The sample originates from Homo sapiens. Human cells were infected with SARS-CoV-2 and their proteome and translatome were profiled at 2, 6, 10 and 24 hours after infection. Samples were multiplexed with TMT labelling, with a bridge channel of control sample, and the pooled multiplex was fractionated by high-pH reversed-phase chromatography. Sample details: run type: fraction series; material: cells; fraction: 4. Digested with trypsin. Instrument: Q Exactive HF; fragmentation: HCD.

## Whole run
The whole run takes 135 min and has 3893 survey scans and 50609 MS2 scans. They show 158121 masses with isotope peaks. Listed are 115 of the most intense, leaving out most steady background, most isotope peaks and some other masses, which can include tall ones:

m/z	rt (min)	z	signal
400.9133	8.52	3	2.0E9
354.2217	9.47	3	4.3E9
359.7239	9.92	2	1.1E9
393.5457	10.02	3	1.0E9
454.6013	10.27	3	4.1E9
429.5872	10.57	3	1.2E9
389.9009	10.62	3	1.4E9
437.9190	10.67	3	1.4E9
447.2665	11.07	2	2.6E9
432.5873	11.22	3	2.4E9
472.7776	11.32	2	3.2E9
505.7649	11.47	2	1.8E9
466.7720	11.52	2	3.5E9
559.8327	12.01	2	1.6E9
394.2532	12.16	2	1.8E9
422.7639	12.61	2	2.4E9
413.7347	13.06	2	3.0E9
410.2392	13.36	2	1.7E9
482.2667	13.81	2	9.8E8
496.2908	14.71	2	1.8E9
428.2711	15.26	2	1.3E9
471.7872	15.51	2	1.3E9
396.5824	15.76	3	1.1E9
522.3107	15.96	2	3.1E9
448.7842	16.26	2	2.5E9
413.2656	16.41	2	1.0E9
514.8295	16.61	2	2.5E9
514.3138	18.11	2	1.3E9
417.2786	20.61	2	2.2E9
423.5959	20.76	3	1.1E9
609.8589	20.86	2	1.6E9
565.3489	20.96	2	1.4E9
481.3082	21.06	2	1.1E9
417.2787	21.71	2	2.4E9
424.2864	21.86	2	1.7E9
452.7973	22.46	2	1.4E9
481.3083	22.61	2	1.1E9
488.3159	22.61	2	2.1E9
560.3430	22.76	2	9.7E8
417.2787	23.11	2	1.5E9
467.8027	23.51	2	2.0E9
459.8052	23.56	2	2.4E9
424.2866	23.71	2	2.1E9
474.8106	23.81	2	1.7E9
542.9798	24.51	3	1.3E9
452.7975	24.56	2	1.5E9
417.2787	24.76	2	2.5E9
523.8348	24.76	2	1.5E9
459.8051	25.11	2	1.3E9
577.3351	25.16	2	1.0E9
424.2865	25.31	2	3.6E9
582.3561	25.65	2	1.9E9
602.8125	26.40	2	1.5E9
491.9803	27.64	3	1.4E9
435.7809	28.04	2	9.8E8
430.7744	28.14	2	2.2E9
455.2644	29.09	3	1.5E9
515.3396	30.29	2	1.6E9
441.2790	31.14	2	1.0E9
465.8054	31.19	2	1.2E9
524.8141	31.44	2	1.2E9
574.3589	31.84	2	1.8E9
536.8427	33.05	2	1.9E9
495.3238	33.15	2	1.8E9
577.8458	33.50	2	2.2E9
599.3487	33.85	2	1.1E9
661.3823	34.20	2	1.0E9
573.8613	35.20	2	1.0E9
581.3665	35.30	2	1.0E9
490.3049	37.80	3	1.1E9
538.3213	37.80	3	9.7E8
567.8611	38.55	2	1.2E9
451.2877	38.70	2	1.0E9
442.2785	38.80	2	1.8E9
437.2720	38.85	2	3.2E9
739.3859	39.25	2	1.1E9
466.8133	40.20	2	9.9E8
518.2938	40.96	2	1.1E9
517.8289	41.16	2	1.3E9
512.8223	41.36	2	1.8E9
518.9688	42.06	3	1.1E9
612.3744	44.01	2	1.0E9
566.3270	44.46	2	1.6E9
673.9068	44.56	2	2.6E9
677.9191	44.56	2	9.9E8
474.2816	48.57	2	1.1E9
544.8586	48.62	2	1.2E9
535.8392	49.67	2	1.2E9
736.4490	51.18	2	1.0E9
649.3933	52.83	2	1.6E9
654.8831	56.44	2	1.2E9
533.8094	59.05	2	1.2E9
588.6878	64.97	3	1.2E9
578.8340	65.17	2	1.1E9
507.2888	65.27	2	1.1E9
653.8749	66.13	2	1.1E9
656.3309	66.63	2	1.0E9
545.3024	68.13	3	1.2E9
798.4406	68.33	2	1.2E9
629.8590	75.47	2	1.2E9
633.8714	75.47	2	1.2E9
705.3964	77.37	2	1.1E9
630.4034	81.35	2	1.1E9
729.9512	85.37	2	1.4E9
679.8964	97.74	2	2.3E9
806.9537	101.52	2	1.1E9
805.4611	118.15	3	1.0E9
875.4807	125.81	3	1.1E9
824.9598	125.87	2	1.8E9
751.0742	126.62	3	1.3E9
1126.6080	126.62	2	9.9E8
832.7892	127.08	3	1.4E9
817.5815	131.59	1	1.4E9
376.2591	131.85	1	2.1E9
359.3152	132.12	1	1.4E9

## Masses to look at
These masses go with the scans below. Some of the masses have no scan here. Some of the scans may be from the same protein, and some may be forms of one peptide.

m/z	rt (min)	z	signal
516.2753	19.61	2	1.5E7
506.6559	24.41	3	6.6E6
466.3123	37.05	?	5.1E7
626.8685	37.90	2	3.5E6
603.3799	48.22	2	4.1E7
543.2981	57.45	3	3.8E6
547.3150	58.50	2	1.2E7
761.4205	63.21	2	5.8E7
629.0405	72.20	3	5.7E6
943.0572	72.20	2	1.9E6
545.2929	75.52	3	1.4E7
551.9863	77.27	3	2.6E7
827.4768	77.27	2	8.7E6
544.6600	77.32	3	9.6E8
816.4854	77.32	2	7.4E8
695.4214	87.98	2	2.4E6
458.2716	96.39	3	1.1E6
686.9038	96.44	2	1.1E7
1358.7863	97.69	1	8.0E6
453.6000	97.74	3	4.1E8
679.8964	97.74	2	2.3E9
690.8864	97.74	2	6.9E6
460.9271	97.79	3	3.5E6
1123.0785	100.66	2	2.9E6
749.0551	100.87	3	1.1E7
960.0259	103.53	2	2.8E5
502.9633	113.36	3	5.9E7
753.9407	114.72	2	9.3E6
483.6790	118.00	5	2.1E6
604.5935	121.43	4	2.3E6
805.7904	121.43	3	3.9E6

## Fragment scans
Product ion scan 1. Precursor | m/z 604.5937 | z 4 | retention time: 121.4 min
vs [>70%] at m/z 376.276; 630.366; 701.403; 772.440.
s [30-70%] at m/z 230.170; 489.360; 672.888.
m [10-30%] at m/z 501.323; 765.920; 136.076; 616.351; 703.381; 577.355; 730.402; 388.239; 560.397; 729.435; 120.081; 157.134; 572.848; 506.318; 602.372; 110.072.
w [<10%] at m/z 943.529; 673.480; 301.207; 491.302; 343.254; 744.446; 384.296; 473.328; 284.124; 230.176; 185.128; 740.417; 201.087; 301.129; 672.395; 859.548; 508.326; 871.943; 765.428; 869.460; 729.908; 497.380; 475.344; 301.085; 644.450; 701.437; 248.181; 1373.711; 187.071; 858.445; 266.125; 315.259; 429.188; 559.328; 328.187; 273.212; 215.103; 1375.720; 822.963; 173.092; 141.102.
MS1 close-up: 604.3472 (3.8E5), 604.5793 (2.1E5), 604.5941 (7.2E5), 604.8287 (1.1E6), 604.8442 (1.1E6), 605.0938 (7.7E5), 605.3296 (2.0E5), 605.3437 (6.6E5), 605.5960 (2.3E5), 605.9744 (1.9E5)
Suggested sequence: [TMT6plex]-ASLEAAIADAEQ[Deamidated]RGELAIK[TMT6plex] (prob. 98%)
Protein: Keratin, type II cytoskeletal 8 (KRT8, P05787) (or a close relative)
Annotation:
- 376.276: y1
- 489.360: y2
- 560.397: y3
- 673.480: y4
- 859.548: y6
- 508.326: y7 2+
- 572.848: y8 2+
- 672.888: y10 2+
- 730.402: y11 2+
- 765.920: y12 2+
- 301.207: b1
- 388.239: b2
- 501.323: b3
- 630.366: b4
- 701.403: b5
- 772.440: b6
- 871.943: b15 2+
- 273.212: a1
- 473.328: a3
- 602.372: a4
- 744.446: a6
- 157.134: internal AI-CO
- 173.092: internal EA-CO
- 185.128: internal AI
- 187.071: internal AD
- 201.087: internal EA
- 230.170: whole tag

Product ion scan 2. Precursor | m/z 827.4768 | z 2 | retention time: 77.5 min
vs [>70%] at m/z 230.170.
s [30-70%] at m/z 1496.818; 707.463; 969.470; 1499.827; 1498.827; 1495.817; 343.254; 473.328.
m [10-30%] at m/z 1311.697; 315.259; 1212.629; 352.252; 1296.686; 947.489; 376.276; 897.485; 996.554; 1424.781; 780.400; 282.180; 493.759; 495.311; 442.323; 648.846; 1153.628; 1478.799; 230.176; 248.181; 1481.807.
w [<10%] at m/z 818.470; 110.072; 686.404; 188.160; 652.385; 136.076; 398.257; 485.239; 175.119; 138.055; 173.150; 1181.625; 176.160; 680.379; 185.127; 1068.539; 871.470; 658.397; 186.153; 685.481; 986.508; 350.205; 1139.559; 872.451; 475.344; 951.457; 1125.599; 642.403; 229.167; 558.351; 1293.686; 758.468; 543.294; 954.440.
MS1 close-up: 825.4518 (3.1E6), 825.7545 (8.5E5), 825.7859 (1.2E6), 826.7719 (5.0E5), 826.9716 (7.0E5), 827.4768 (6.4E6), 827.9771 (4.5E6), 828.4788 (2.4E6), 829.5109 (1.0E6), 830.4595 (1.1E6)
Suggested sequence: [TMT6plex]-LVSESSDVLPK[TMT6plex], carrying a sodium ion in place of a proton (+21.982 Da) at an undetermined site (prob. 90%)
Protein: Keratin, type II cytoskeletal 8 (KRT8, P05787) (or a close relative)
Annotation:
- 376.276: y1
- 473.328: y2
- 685.481: y4
- 996.554: y7
- 1125.599: y8
- 1212.629: y9
- 1311.697: y10
- 343.254: b1
- 442.323: b2
- 658.397: b4
- 969.470: b7
- 1068.539: b8
- 1181.625: b9
- 1293.686: y10-H2O
- 951.457: b7-H2O
- 315.259: a1
- 1153.628: a9
- 818.470: precursor-H2O 2+
- 230.170: whole tag

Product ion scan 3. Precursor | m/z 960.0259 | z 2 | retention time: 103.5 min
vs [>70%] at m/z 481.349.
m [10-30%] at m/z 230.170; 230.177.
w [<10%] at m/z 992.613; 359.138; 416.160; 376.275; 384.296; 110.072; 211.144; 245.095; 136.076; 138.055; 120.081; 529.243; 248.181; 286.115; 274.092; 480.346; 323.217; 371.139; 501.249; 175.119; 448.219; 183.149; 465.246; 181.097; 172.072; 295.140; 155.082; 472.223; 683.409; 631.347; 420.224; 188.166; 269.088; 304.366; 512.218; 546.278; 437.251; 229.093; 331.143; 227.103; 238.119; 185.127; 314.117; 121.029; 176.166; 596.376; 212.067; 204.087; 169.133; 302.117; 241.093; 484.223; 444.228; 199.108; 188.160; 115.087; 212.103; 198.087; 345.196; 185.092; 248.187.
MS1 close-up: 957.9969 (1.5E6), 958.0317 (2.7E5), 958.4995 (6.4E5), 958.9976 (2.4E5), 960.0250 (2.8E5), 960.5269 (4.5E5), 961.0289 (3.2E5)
Suggested sequence: none found

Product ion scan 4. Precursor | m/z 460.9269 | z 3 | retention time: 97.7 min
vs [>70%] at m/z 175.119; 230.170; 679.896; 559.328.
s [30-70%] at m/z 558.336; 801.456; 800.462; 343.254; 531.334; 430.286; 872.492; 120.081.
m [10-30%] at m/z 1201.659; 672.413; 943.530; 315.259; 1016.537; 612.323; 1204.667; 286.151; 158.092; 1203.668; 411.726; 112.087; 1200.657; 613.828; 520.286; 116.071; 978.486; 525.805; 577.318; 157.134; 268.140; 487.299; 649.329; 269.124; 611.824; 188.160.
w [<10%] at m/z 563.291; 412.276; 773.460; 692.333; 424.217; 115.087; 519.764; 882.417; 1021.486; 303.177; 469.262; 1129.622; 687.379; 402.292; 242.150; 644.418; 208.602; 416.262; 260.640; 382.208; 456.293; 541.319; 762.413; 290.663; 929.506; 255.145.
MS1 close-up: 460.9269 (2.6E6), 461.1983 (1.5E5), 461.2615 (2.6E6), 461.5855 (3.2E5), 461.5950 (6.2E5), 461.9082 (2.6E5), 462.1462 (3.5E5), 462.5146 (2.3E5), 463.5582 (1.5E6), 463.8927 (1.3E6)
Suggested sequence: no peptide assigned

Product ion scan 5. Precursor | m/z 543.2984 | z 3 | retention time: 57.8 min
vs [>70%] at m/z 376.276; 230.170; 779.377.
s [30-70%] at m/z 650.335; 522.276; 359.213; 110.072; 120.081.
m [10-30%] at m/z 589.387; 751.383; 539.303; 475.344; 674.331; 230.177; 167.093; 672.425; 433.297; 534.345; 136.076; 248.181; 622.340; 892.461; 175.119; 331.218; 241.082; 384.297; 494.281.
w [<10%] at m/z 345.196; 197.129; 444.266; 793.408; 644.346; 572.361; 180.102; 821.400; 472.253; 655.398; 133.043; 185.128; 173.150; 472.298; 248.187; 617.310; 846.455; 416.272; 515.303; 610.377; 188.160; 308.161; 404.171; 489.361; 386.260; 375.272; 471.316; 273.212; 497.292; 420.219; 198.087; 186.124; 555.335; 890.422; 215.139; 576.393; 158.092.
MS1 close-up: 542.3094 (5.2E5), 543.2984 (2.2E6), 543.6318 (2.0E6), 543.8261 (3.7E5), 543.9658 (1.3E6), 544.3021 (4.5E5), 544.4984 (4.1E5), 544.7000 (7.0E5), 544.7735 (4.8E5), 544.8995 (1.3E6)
Suggested sequence: [TMT6plex]-EYQELM[Oxidation]NVK[TMT6plex] (prob. 99%)
Protein: Keratin, type II cytoskeletal 8 (KRT8, P05787) (or a close relative)
Annotation:
- 376.276: y1
- 475.344: y2
- 589.387: y3
- 359.213: b1
- 522.276: b2
- 650.335: b3
- 779.377: b4
- 892.461: b5
- 572.361: y3-NH3
- 672.425: y4-CH4SO
- 331.218: a1
- 494.281: a2
- 622.340: a3
- 751.383: a4
- 136.076: imm Y
- 230.170: whole tag

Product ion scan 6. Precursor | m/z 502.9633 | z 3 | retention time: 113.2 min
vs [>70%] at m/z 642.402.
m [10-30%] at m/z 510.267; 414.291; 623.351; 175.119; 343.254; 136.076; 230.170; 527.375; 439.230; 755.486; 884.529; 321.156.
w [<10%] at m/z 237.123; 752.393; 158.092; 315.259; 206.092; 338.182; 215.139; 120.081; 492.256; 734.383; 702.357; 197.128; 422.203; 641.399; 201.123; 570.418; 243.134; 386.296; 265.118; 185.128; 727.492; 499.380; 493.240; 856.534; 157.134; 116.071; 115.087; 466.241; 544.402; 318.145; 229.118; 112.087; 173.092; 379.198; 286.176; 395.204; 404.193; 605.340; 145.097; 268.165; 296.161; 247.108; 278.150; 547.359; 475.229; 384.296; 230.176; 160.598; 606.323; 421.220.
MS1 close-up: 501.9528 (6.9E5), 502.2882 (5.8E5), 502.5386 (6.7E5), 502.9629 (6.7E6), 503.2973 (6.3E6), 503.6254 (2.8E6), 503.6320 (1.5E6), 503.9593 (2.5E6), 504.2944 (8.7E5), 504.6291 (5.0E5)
Suggested sequence: [TMT6plex]-LALDIEIATYR (prob. 50%); alternatively [TMT6plex]-LALDLEIATYR (prob. 50%)
Protein: Keratin, type II cytoskeletal 8 (KRT8, P05787) (or a close relative)
Annotation for the first candidate:
- 175.119: y1
- 338.182: y2
- 439.230: y3
- 510.267: y4
- 623.351: y5
- 752.393: y6
- 343.254: b1
- 414.291: b2
- 527.375: b3
- 642.402: b4
- 755.486: b5
- 884.529: b6
- 158.092: y1-NH3
- 321.156: y2-NH3
- 421.220: y3-H2O
- 422.203: y3-NH3
- 492.256: y4-H2O
- 493.240: y4-NH3
- 605.340: y5-H2O
- 606.323: y5-NH3
- 734.383: y6-H2O
- 315.259: a1
- 386.296: a2
- 499.380: a3
- 727.492: a5
- 856.534: a6
- 145.097: internal AT-CO
- 157.134: internal AL-CO
- 173.092: internal AT
- 185.128: internal AL
- 201.123: internal LD-CO
- 215.139: internal IE-CO
- 229.118: internal LD
- 237.123: internal TY-CO
- 243.134: internal IE
- 247.108: internal TY-H2O
- 265.118: internal TY
- 268.165: internal IAT-H2O
- 286.176: internal IAT
- 112.087: imm R-NH3
- 136.076: imm Y
- 230.170: whole tag

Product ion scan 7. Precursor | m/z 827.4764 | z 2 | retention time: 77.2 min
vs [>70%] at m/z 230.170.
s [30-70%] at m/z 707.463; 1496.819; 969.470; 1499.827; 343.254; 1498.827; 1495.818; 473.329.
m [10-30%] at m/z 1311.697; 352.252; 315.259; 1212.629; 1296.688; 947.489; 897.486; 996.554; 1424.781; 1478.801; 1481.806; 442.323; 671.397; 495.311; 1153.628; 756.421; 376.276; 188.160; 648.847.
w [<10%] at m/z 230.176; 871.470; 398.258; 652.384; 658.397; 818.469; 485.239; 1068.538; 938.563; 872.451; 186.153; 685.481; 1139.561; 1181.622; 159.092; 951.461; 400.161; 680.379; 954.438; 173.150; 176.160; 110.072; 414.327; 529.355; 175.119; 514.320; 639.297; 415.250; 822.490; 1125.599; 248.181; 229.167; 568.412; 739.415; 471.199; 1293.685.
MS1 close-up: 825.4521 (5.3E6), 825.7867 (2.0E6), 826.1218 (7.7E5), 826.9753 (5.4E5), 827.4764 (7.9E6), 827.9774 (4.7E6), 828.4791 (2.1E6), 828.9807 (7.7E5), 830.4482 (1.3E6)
Same precursor as scan 2 and at about the same time. Shared peaks include that scan's b9, y1, y2, y4, y7, y8, y9 and y10.
Suggested sequence: [TMT6plex]-LVSESSDVLPK[TMT6plex] with a sodium ion in place of a proton (+21.982 Da) (unlocalised) (prob. 90%)
Protein: Keratin, type II cytoskeletal 8 (KRT8, P05787) (or a close relative)
Annotation:
- 376.276: y1
- 473.329: y2
- 685.481: y4
- 822.490: y5
- 996.554: y7
- 1125.599: y8
- 1212.629: y9
- 1311.697: y10
- 343.254: b1
- 442.323: b2
- 529.355: b3
- 658.397: b4
- 969.470: b7
- 1068.538: b8
- 1181.622: b9
- 1293.685: y10-H2O
- 951.461: b7-H2O
- 315.259: a1
- 414.327: a2
- 1153.628: a9
- 818.469: precursor-H2O 2+
- 230.170: whole tag

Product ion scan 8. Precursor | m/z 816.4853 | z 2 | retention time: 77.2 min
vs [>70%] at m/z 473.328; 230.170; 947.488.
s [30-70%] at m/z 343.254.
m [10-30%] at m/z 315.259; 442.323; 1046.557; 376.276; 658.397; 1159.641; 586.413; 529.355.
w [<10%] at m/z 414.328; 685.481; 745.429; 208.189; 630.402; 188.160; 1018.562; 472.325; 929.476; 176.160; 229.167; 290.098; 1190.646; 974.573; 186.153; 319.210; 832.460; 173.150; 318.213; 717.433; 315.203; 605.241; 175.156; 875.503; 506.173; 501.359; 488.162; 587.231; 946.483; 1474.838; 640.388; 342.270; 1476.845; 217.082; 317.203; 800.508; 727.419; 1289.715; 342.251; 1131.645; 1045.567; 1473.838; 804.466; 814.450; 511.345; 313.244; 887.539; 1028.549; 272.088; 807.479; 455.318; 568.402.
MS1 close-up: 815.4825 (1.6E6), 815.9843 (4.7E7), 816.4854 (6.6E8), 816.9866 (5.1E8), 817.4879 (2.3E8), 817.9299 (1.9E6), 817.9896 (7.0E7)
Compared with scan 7, this peptide measures about 21.98 Da lighter. Recurring here: scan 7's b1, b2, b3, b4, y1, y2 and y4. Moved by the same mass: that scan's b7 to 947.488, b8 to 1046.557, b9 to 1159.641, y5 to 800.508, y7 to 974.573.
Suggested sequence: [TMT6plex]-LVSESSDVLPK[TMT6plex] (prob. 99%)
Protein: Keratin, type II cytoskeletal 8 (KRT8, P05787) (or a close relative)
Annotation:
- 376.276: y1
- 473.328: y2
- 586.413: y3
- 685.481: y4
- 800.508: y5
- 887.539: y6
- 974.573: y7
- 1190.646: y9
- 1289.715: y10
- 343.254: b1
- 442.323: b2
- 529.355: b3
- 658.397: b4
- 745.429: b5
- 832.460: b6
- 947.488: b7
- 1046.557: b8
- 1159.641: b9
- 455.318: y2-H2O
- 568.402: y3-H2O
- 511.345: b3-H2O
- 640.388: b4-H2O
- 727.419: b5-H2O
- 814.450: b6-H2O
- 929.476: b7-H2O
- 1028.549: b8-H2O
- 315.259: a1
- 414.328: a2
- 501.359: a3
- 630.402: a4
- 717.433: a5
- 804.466: a6
- 1018.562: a8
- 1131.645: a9
- 807.479: precursor-H2O 2+
- 217.082: internal SE
- 272.088: internal SSD-H2O
- 290.098: internal SSD
- 230.170: whole tag

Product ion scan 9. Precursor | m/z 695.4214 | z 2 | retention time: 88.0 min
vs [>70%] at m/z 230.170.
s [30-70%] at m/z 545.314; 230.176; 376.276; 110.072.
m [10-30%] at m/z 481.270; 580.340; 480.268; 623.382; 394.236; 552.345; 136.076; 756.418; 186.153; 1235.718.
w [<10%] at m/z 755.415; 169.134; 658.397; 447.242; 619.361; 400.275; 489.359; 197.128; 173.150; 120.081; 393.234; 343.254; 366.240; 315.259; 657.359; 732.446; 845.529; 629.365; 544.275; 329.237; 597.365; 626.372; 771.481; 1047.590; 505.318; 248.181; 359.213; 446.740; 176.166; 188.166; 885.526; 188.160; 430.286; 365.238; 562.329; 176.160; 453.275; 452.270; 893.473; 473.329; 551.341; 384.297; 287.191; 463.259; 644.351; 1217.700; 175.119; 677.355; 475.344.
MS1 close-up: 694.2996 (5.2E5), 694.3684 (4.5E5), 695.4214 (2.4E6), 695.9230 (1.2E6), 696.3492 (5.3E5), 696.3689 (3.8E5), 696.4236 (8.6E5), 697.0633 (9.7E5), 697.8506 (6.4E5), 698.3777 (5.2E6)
Suggested sequence: [TMT6plex]-LSDILNEK[TMT6plex] (prob. 99%)
Protein: Fanconi anemia group I protein (FANCI, Q9NVI1)
Annotation:
- 376.276: y1
- 505.318: y2
- 619.361: y3
- 732.446: y4
- 845.529: y5
- 1047.590: y7
- 343.254: b1
- 430.286: b2
- 545.314: b3
- 658.397: b4
- 771.481: b5
- 885.526: b6
- 315.259: a1
- 230.170: whole tag

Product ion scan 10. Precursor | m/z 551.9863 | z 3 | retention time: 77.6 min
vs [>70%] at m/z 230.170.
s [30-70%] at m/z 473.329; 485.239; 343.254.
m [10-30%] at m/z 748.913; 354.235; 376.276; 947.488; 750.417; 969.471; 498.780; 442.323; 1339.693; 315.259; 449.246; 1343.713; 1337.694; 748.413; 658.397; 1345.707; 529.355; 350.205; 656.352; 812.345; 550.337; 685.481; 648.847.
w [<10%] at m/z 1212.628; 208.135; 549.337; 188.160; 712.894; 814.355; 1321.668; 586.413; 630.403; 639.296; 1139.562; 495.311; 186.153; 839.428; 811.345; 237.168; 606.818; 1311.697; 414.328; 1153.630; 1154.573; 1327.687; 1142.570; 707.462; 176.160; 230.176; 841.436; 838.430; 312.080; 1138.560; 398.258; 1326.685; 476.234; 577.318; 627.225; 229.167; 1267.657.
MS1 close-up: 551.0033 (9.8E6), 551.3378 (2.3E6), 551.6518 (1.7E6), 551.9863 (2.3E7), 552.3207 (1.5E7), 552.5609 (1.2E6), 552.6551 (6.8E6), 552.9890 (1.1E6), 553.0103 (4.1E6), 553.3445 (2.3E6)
Same neutral mass as scan 7, at another charge and at about the same time. The peaks in common include scan 7's b3, b4, b7, y1, y2, y4, y9 and y10.
Suggested sequence: [TMT6plex]-LVSESSDVLPK[TMT6plex] plus a sodium ion in place of a proton (+21.982 Da), site not determined (prob. 90%)
Protein: Keratin, type II cytoskeletal 8 (KRT8, P05787) (or a close relative)
Annotation:
- 376.276: y1
- 473.329: y2
- 237.168: y2 2+
- 586.413: y3
- 685.481: y4
- 498.780: y7 2+
- 1212.628: y9
- 606.818: y9 2+
- 1311.697: y10
- 656.352: y10 2+
- 343.254: b1
- 442.323: b2
- 529.355: b3
- 658.397: b4
- 969.471: b7
- 315.259: a1
- 414.328: a2
- 630.403: a4
- 312.080: internal SSD[Cation:Na]
- 230.170: whole tag

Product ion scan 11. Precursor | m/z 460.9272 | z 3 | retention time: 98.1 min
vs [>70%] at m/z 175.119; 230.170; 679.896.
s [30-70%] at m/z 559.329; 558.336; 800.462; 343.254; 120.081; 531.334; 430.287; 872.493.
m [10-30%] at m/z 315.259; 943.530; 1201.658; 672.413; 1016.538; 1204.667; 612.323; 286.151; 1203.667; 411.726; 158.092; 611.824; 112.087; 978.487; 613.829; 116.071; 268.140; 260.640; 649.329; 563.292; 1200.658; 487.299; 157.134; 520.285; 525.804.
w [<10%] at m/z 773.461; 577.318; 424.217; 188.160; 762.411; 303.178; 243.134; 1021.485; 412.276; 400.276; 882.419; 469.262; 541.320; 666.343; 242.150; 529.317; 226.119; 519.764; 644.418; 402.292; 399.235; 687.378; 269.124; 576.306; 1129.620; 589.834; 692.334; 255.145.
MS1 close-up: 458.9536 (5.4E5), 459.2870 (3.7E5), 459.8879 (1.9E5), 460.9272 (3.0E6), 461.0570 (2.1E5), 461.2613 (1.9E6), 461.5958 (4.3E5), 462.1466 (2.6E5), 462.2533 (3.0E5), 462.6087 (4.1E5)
Suggested sequence: [TMT6plex]-LSELEAALQR and a sodium ion in place of a proton (+21.982 Da), position not fixed by the fragments (prob. 90%)
Protein: Keratin, type II cytoskeletal 8 (KRT8, P05787) (or a close relative)
Annotation:
- 175.119: y1
- 303.178: y2
- 487.299: y4
- 558.336: y5
- 411.726: y7 2+
- 519.764: y9 2+
- 343.254: b1
- 430.287: b2
- 559.329: b3
- 672.413: b4
- 158.092: y1-NH3
- 286.151: y2-NH3
- 399.235: y3-NH3
- 692.334: y6-NH3
- 1021.485: y9-NH3
- 412.276: b2-H2O
- 541.320: b3-H2O
- 315.259: a1
- 402.292: a2
- 531.334: a3
- 644.418: a4
- 242.150: internal LQ
- 243.134: internal EL
- 112.087: imm R-NH3
- 230.170: whole tag

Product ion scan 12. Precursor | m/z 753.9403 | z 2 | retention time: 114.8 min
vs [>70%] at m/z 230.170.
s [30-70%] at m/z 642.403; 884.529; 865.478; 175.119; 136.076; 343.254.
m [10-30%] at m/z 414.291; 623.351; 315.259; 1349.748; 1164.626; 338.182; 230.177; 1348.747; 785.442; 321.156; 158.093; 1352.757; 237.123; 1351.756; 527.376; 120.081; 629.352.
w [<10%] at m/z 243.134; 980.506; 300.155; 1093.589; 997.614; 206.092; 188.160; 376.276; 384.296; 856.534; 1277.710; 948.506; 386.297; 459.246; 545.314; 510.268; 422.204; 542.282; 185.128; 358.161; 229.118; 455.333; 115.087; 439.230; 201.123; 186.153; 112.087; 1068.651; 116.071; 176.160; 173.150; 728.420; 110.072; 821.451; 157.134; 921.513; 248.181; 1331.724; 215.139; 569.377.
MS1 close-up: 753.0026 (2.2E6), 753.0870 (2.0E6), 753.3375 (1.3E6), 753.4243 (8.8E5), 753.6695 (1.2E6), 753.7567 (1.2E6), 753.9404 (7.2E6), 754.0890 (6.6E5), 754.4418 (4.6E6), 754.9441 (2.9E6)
Suggested sequence: [TMT6plex]-LALDIEIATYR (prob. 50%); alternatively [TMT6plex]-LALDLEIATYR (prob. 50%)
Protein: Keratin, type II cytoskeletal 8 (KRT8, P05787) (or a close relative)
Annotation for the first candidate:
- 175.119: y1
- 338.182: y2
- 439.230: y3
- 510.268: y4
- 623.351: y5
- 865.478: y7
- 980.506: y8
- 1093.589: y9
- 1164.626: y10
- 343.254: b1
- 414.291: b2
- 527.376: b3
- 642.403: b4
- 884.529: b6
- 997.614: b7
- 1068.651: b8
- 158.093: y1-NH3
- 321.156: y2-NH3
- 422.204: y3-NH3
- 315.259: a1
- 386.297: a2
- 856.534: a6
- 157.134: internal AL-CO
- 185.128: internal AL
- 201.123: internal LD-CO
- 215.139: internal IE-CO
- 229.118: internal LD
- 243.134: internal IE
- 300.155: internal ALD
- 358.161: internal DIE
- 112.087: imm R-NH3
- 136.076: imm Y
- 230.170: whole tag

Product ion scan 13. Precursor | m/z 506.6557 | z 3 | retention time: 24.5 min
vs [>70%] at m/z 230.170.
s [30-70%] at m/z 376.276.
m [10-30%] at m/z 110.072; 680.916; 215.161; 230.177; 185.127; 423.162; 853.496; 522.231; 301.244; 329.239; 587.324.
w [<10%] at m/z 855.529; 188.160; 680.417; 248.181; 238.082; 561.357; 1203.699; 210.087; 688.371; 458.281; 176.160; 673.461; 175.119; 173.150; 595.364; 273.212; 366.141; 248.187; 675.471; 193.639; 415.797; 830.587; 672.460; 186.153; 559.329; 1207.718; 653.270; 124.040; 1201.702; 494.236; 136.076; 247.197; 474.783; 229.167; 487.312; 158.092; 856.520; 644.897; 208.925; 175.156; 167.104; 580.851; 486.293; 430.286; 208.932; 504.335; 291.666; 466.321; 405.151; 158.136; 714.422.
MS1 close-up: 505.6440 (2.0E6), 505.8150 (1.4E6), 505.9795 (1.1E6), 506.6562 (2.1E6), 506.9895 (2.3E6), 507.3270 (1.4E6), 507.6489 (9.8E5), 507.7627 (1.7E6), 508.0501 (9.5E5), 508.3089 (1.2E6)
Suggested sequence: [TMT6plex]-VEETPK[TMT6plex]K[TMT6plex] (prob. 95%)
Protein: Cyclin-K (CCNK, O75909)
Annotation:
- 376.276: y1
- 830.587: y3
- 415.797: y3 2+
- 466.321: y4 2+
- 595.364: y6 2+
- 329.239: b1
- 458.281: b2
- 587.324: b3
- 688.371: b4
- 301.244: a1
- 430.286: a2
- 559.329: a3
- 230.170: whole tag

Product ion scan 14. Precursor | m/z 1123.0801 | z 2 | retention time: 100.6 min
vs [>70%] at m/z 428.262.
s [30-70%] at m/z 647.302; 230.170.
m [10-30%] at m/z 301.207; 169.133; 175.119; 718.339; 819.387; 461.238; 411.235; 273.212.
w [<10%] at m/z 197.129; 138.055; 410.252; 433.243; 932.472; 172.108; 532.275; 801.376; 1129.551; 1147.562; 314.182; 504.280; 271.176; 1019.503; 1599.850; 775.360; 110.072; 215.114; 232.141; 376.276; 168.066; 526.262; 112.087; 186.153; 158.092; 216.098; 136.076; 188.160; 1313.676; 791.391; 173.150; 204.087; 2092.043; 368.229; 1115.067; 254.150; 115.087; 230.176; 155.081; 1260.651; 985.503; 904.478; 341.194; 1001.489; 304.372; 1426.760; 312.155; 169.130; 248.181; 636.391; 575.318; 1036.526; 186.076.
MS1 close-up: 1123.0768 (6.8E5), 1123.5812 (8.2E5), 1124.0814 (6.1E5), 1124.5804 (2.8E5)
Suggested sequence: [TMT6plex]-AC[Carbamidomethyl]ADATLSQITNNIDPVGR (prob. 99%)
Protein: Guanine nucleotide-binding protein G(I)/G(S)/G(T) subunit beta-1 (GNB1, P62873)
Annotation:
- 175.119: y1
- 232.141: y2
- 428.262: y4
- 985.503: y9
- 1313.676: y12
- 1426.760: y13
- 301.207: b1
- 461.238: b2
- 532.275: b3
- 647.302: b4
- 718.339: b5
- 819.387: b6
- 932.472: b7
- 1019.503: b8
- 1147.562: b9
- 1260.651: b10
- 158.092: y1-NH3
- 215.114: y2-NH3
- 314.182: y3-NH3
- 410.252: y4-H2O
- 411.235: y4-NH3
- 526.262: y5-NH3
- 801.376: b6-H2O
- 1001.489: b8-H2O
- 1129.551: b9-H2O
- 273.212: a1
- 433.243: a2
- 504.280: a3
- 791.391: a6
- 904.478: a7
- 169.133: internal PV-CO
- 197.129: internal PV
- 216.098: internal SQ
- 254.150: internal PVG
- 312.155: internal DPV
- 112.087: imm R-NH3
- 230.170: whole tag

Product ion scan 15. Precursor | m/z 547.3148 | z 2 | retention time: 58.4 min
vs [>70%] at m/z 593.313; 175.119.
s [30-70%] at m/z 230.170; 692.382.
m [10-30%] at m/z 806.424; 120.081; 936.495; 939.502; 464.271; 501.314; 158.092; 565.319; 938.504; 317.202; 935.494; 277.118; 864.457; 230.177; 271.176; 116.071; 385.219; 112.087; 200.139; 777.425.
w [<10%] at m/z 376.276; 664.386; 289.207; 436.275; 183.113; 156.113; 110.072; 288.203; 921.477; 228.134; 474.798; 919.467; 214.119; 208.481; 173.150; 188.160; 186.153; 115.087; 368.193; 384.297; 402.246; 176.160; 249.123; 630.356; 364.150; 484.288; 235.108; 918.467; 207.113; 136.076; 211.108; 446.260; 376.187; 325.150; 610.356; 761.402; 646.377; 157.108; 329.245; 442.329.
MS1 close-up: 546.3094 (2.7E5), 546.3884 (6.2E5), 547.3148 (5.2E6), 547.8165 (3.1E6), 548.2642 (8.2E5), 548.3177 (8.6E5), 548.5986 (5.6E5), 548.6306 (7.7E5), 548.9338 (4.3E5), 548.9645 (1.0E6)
Suggested sequence: [TMT6plex]-SFEVNLR (prob. 99%)
Protein: L-xylulose reductase (DCXR, Q7Z4W1)
Annotation:
- 175.119: y1
- 288.203: y2
- 402.246: y3
- 501.314: y4
- 630.356: y5
- 777.425: y6
- 317.202: b1
- 464.271: b2
- 593.313: b3
- 692.382: b4
- 806.424: b5
- 157.108: y1-H2O
- 158.092: y1-NH3
- 271.176: y2-NH3
- 385.219: y3-NH3
- 484.288: y4-NH3
- 446.260: b2-H2O
- 289.207: a1
- 436.275: a2
- 565.319: a3
- 664.386: a4
- 200.139: internal NL-CO
- 214.119: internal VN
- 228.134: internal NL
- 249.123: internal FE-CO
- 277.118: internal FE
- 376.187: internal FEV
- 112.087: imm R-NH3
- 120.081: imm F
- 230.170: whole tag

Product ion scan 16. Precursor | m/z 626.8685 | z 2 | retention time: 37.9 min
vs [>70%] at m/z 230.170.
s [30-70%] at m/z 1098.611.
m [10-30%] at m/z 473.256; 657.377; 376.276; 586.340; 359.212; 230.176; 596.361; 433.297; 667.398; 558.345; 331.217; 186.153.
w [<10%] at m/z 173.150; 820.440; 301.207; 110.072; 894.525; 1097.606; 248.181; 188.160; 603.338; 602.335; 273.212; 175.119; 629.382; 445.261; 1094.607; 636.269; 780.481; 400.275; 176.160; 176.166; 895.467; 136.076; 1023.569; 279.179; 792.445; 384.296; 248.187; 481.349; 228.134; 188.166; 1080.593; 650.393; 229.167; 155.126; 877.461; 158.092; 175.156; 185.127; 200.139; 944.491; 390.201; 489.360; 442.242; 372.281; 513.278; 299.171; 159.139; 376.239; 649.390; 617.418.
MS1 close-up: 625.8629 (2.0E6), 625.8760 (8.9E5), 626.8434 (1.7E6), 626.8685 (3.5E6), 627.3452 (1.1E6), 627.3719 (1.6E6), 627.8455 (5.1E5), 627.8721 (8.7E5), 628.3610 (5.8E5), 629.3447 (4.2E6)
Suggested sequence: [TMT6plex]-ENLAYGK[TMT6plex] (prob. 99%)
Protein: Fanconi anemia group I protein (FANCI, Q9NVI1)
Annotation:
- 376.276: y1
- 433.297: y2
- 596.361: y3
- 667.398: y4
- 780.481: y5
- 894.525: y6
- 359.212: b1
- 473.256: b2
- 586.340: b3
- 657.377: b4
- 820.440: b5
- 877.461: b6
- 649.390: y4-H2O
- 331.217: a1
- 445.261: a2
- 558.345: a3
- 629.382: a4
- 792.445: a5
- 185.127: internal LA
- 200.139: internal NL-CO
- 228.134: internal NL
- 299.171: internal NLA
- 136.076: imm Y
- 230.170: whole tag

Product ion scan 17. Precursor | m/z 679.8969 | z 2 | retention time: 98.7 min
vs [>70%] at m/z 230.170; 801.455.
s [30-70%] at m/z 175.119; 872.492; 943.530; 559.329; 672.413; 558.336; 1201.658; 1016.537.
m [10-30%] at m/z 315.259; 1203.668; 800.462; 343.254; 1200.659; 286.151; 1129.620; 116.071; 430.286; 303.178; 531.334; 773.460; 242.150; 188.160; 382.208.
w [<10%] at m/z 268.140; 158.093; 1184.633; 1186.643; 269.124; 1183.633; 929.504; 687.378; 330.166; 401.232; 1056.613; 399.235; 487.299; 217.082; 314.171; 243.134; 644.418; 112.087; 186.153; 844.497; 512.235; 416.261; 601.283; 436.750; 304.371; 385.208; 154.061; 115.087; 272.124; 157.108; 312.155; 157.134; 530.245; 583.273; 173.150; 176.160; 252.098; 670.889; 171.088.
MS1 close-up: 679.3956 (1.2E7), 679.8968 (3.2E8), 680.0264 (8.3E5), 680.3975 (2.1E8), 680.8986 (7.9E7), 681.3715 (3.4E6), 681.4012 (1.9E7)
Against scan 11, the neutral mass is about 21.98 Da lighter. The peaks in common include that scan's b1, b2, b3, b4, y1, y2, y4 and y5.
Suggested sequence: [TMT6plex]-LSELEAALQR (prob. 99%)
Protein: Keratin, type II cytoskeletal 8 (KRT8, P05787) (or a close relative)
Annotation:
- 175.119: y1
- 303.178: y2
- 416.261: y3
- 487.299: y4
- 558.336: y5
- 687.378: y6
- 800.462: y7
- 929.504: y8
- 1016.537: y9
- 343.254: b1
- 430.286: b2
- 559.329: b3
- 672.413: b4
- 801.455: b5
- 872.492: b6
- 943.530: b7
- 1056.613: b8
- 157.108: y1-H2O
- 158.093: y1-NH3
- 286.151: y2-NH3
- 399.235: y3-NH3
- 315.259: a1
- 531.334: a3
- 644.418: a4
- 773.460: a5
- 844.497: a6
- 670.889: precursor-H2O 2+
- 217.082: internal SE
- 242.150: internal LQ
- 243.134: internal EL
- 272.124: internal EAA
- 312.155: internal SEL-H2O
- 314.171: internal LEA
- 330.166: internal SEL
- 385.208: internal LEAA
- 112.087: imm R-NH3
- 230.170: whole tag

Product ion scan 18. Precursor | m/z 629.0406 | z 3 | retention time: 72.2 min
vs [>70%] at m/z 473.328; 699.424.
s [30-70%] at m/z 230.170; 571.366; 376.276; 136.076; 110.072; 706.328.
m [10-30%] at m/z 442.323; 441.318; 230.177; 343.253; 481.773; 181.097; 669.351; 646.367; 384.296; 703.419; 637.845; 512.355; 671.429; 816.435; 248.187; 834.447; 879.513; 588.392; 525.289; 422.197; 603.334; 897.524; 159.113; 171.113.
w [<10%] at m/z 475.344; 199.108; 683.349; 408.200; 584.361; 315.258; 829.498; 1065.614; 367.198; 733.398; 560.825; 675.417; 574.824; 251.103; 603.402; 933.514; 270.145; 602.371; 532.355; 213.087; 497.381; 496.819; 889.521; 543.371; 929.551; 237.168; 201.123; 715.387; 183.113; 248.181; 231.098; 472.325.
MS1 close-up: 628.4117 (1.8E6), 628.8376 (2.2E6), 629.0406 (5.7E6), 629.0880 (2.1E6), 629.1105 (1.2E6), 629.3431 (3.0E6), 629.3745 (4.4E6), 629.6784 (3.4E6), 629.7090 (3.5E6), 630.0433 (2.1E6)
Suggested sequence: [TMT6plex]-IVEQPTVSVTEPK[TMT6plex] (prob. 99%)
Protein: DNA polymerase delta subunit 3 (POLD3, Q15054)
Annotation:
- 376.276: y1
- 473.328: y2
- 237.168: y2 2+
- 602.371: y3
- 703.419: y4
- 889.521: y6
- 343.253: b1
- 442.323: b2
- 571.366: b3
- 699.424: b4
- 897.524: b6
- 584.361: y3-H2O
- 879.513: b6-H2O
- 1065.614: b8-H2O
- 315.258: a1
- 543.371: a3
- 671.429: a4
- 171.113: internal PT-CO
- 181.097: internal PT-H2O
- 183.113: internal TV-H2O
- 199.108: internal PT
- 201.123: internal TV
- 213.087: internal TE-H2O
- 231.098: internal TE
- 230.170: whole tag

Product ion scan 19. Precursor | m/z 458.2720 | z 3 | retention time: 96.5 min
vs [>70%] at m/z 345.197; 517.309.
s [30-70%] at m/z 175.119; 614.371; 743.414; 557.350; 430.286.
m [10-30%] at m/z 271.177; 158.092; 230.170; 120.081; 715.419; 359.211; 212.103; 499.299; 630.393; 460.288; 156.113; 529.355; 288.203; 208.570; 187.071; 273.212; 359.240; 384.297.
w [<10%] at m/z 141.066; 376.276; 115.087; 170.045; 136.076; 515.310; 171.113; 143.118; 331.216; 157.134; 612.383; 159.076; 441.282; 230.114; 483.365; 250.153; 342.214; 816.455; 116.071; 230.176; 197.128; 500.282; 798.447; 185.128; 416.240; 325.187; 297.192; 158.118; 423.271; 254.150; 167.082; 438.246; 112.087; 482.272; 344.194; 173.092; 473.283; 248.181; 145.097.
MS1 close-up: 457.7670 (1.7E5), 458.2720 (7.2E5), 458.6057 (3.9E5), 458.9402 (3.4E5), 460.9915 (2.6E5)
Suggested sequence: [TMT6plex]-DLVGELGTALR (prob. 99%)
Protein: Tissue alpha-L-fucosidase (FUCA1, P04066)
Annotation:
- 175.119: y1
- 288.203: y2
- 359.240: y3
- 460.288: y4
- 517.309: y5
- 630.393: y6
- 816.455: y8
- 345.197: b1
- 557.350: b3
- 614.371: b4
- 743.414: b5
- 158.092: y1-NH3
- 271.177: y2-NH3
- 342.214: y3-NH3
- 499.299: y5-H2O
- 500.282: y5-NH3
- 250.153: y5-H2O 2+
- 612.383: y6-H2O
- 798.447: y8-H2O
- 430.286: a2
- 529.355: a3
- 715.419: a5
- 141.066: internal GT-H2O
- 143.118: internal LG-CO
- 145.097: internal TA-CO
- 157.134: internal AL-CO
- 159.076: internal GT
- 171.113: internal LG
- 173.092: internal TA
- 185.128: internal AL
- 187.071: internal GE
- 212.103: internal GTA-H2O
- 230.114: internal GTA
- 112.087: imm R-NH3
- 230.170: whole tag

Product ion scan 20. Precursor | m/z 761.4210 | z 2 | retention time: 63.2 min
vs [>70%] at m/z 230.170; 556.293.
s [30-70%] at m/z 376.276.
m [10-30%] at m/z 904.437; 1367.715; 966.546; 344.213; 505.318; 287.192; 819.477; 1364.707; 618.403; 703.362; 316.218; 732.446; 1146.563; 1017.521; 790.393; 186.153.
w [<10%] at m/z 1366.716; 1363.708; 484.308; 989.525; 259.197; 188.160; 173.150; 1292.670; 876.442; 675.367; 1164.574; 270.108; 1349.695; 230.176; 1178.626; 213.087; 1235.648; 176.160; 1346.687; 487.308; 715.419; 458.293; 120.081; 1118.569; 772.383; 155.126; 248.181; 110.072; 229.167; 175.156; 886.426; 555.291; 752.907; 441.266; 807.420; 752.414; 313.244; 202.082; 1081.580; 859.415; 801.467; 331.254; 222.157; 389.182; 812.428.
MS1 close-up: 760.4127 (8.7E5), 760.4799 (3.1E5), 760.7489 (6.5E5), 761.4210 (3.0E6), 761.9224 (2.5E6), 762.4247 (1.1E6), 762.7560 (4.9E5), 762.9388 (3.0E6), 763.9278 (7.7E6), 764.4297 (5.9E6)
Suggested sequence: [TMT6plex]-GGPDFSNLEK[TMT6plex] (prob. 99%)
Protein: NudC domain-containing protein 2 (NUDCD2, Q8WVJ2)
Annotation:
- 376.276: y1
- 505.318: y2
- 618.403: y3
- 732.446: y4
- 819.477: y5
- 966.546: y6
- 1081.580: y7
- 1178.626: y8
- 1235.648: y9
- 287.192: b1
- 344.213: b2
- 441.266: b3
- 556.293: b4
- 703.362: b5
- 790.393: b6
- 904.437: b7
- 1017.521: b8
- 1146.563: b9
- 487.308: y2-H2O
- 715.419: y4-NH3
- 801.467: y5-H2O
- 772.383: b6-H2O
- 886.426: b7-H2O
- 259.197: a1
- 316.218: a2
- 675.367: a5
- 876.442: a7
- 989.525: a8
- 1118.569: a9
- 752.414: precursor-H2O 2+
- 752.907: precursor-NH3 2+
- 202.082: internal SN
- 213.087: internal PD
- 270.108: internal GPD
- 120.081: imm F
- 230.170: whole tag

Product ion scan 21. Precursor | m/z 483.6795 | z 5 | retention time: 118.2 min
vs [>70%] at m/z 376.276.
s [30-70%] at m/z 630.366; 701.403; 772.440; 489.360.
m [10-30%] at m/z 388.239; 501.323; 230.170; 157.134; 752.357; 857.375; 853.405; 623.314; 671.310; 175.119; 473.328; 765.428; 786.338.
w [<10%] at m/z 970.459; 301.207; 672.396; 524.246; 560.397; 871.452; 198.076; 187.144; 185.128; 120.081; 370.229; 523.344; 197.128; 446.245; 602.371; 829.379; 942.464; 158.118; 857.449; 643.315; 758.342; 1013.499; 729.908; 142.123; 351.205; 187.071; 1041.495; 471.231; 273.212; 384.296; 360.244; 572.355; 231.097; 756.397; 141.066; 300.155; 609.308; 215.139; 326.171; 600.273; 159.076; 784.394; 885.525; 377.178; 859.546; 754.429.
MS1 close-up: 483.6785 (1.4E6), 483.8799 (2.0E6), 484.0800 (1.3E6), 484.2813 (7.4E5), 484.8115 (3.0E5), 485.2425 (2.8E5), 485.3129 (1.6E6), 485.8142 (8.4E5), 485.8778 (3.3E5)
Relative to scan 1, this peptide measures about 0.98 Da lighter. Recurring here: scan 1's b3, b4, b5, b6, y1, y2, y3 and y6. Shifted by that mass, divided by the ion's charge: scan 1's b15 2+ to 871.452, y8 2+ to 572.355, y10 2+ to 672.396, y11 2+ to 729.908, y12 2+ to 765.428.
Suggested sequence: [TMT6plex]-ASLEAAIADAEQRGELAIK[TMT6plex] (prob. 99%)
Protein: Keratin, type II cytoskeletal 8 (KRT8, P05787) (or a close relative)
Annotation:
- 376.276: y1
- 489.360: y2
- 560.397: y3
- 859.546: y6
- 572.355: y8 2+
- 672.396: y10 2+
- 729.908: y11 2+
- 765.428: y12 2+
- 301.207: b1
- 388.239: b2
- 501.323: b3
- 630.366: b4
- 701.403: b5
- 772.440: b6
- 885.525: b7
- 871.452: b15 2+
- 370.229: b2-H2O
- 754.429: b6-H2O
- 273.212: a1
- 360.244: a2
- 473.328: a3
- 602.371: a4
- 157.134: internal AI-CO
- 159.076: internal AD-CO
- 185.128: internal AI
- 187.071: internal AD
- 300.155: internal IAD
- 471.231: internal EQRG
- 230.170: whole tag

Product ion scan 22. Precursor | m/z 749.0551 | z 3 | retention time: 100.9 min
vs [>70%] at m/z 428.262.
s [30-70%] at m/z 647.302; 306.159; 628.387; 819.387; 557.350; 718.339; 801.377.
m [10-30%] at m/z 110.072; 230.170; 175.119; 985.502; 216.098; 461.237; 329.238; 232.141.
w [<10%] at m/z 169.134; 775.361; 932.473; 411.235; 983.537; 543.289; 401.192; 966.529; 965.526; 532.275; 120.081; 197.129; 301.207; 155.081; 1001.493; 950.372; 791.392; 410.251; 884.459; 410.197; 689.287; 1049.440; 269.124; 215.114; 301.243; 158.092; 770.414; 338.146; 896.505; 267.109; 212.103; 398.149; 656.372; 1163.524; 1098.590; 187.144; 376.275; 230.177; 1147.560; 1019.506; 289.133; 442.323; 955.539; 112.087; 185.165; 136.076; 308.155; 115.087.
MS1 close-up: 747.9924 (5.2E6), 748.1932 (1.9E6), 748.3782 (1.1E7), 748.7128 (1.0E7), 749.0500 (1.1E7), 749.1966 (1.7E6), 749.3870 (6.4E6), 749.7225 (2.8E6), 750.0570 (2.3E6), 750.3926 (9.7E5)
Same neutral mass as scan 14, at another charge and at about the same time. The peaks in common include that scan's b6, b7, b8, b9, y1, y2, y4 and y9.
Suggested sequence: [TMT6plex]-AC[Carbamidomethyl]ADATLSQITNNIDPVGR (prob. 99%)
Protein: Guanine nucleotide-binding protein G(I)/G(S)/G(T) subunit beta-1 (GNB1, P62873)
Annotation:
- 175.119: y1
- 232.141: y2
- 428.262: y4
- 543.289: y5
- 656.372: y6
- 770.414: y7
- 884.459: y8
- 985.502: y9
- 1098.590: y10
- 301.207: b1
- 461.237: b2
- 532.275: b3
- 647.302: b4
- 718.339: b5
- 819.387: b6
- 932.473: b7
- 1019.506: b8
- 1147.560: b9
- 158.092: y1-NH3
- 215.114: y2-NH3
- 410.251: y4-H2O
- 411.235: y4-NH3
- 801.377: b6-H2O
- 1001.493: b8-H2O
- 791.392: a6
- 169.134: internal PV-CO
- 197.129: internal PV
- 216.098: internal SQ
- 112.087: imm R-NH3
- 230.170: whole tag

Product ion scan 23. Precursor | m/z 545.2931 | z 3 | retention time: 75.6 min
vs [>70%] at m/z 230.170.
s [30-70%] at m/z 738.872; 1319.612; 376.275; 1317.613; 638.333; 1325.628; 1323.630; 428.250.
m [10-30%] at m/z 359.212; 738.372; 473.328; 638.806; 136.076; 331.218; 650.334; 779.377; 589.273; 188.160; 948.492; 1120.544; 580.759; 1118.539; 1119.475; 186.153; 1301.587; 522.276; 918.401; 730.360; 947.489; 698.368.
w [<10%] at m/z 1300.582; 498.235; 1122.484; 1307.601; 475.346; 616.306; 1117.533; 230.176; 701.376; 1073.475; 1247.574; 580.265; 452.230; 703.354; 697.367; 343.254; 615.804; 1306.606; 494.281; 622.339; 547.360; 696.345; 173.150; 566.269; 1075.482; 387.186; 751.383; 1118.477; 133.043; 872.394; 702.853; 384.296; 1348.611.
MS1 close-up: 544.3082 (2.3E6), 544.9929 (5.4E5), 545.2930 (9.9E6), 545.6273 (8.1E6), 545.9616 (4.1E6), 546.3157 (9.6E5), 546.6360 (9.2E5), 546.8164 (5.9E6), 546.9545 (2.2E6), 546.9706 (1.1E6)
Suggested sequence: unassigned

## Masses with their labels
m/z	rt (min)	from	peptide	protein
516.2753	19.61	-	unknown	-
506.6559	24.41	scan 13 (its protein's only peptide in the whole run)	[TMT6plex]-VEETPK[TMT6plex]K[TMT6plex]	CCNK (rests on one peptide)
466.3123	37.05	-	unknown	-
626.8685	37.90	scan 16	[TMT6plex]-ENLAYGK[TMT6plex]	FANCI
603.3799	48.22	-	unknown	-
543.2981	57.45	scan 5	[TMT6plex]-EYQELM[Oxidation]NVK[TMT6plex]	KRT8 (or a close relative)
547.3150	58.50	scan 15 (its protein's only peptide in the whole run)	[TMT6plex]-SFEVNLR	DCXR (rests on one peptide)
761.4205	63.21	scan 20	[TMT6plex]-GGPDFSNLEK[TMT6plex]	NUDCD2
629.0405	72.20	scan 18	[TMT6plex]-IVEQPTVSVTEPK[TMT6plex]	POLD3
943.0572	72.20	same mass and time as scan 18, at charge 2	[TMT6plex]-IVEQPTVSVTEPK[TMT6plex]	POLD3
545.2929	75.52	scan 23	unknown	-
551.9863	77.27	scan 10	[TMT6plex]-LVSESSDVLPK[TMT6plex] + a sodium ion in place of a proton (+21.982 Da) (site open)	KRT8 (or a close relative)
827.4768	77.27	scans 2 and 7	[TMT6plex]-LVSESSDVLPK[TMT6plex] and a sodium ion in place of a proton (+21.982 Da), position not fixed by the fragments	KRT8 (or a close relative)
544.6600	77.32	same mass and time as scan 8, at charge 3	[TMT6plex]-LVSESSDVLPK[TMT6plex]	KRT8 (or a close relative)
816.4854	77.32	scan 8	[TMT6plex]-LVSESSDVLPK[TMT6plex]	KRT8 (or a close relative)
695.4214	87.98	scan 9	[TMT6plex]-LSDILNEK[TMT6plex]	FANCI
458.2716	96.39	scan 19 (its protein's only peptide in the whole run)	[TMT6plex]-DLVGELGTALR	FUCA1 (rests on one peptide)
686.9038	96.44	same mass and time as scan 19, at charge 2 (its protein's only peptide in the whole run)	[TMT6plex]-DLVGELGTALR	FUCA1 (rests on one peptide)
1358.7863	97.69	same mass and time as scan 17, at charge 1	[TMT6plex]-LSELEAALQR	KRT8 (or a close relative)
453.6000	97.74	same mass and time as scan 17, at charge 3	[TMT6plex]-LSELEAALQR	KRT8 (or a close relative)
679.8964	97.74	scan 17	[TMT6plex]-LSELEAALQR	KRT8 (or a close relative)
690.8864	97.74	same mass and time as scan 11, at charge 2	[TMT6plex]-LSELEAALQR + a sodium ion in place of a proton (+21.982 Da) (site open)	KRT8 (or a close relative)
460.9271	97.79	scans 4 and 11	[TMT6plex]-LSELEAALQR and a sodium ion in place of a proton (+21.982 Da), position not fixed by the fragments	KRT8 (or a close relative)
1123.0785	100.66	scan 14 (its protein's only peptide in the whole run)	[TMT6plex]-AC[Carbamidomethyl]ADATLSQITNNIDPVGR	GNB1 (rests on one peptide)
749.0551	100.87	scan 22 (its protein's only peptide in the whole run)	[TMT6plex]-AC[Carbamidomethyl]ADATLSQITNNIDPVGR	GNB1 (rests on one peptide)
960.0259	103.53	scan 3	unknown	-
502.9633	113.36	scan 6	[TMT6plex]-LALDIEIATYR (I or L uncertain)	KRT8 (or a close relative)
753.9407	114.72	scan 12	[TMT6plex]-LALDIEIATYR (I or L uncertain)	KRT8 (or a close relative)
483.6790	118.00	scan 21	[TMT6plex]-ASLEAAIADAEQRGELAIK[TMT6plex]	KRT8 (or a close relative)
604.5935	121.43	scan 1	[TMT6plex]-ASLEAAIADAEQ[Deamidated]RGELAIK[TMT6plex]	KRT8 (or a close relative)
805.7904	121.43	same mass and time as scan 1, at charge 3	[TMT6plex]-ASLEAAIADAEQ[Deamidated]RGELAIK[TMT6plex]	KRT8 (or a close relative)

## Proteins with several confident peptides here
- Scans 1, 2, 5, 6, 7, 8, 10, 11, 12, 17 and 21: 5 peptides of Keratin, type II cytoskeletal 8 (KRT8, P05787). These scans cover residues 329-347, 353-362, 373-392 and 473-483 of its 483 residues. 2 of the peptides could also come from a close relative.
- Scans 9 and 16: 2 peptides of Fanconi anemia group I protein (FANCI, Q9NVI1). These scans cover residues 142-148 and 781-788 of its 1328 residues.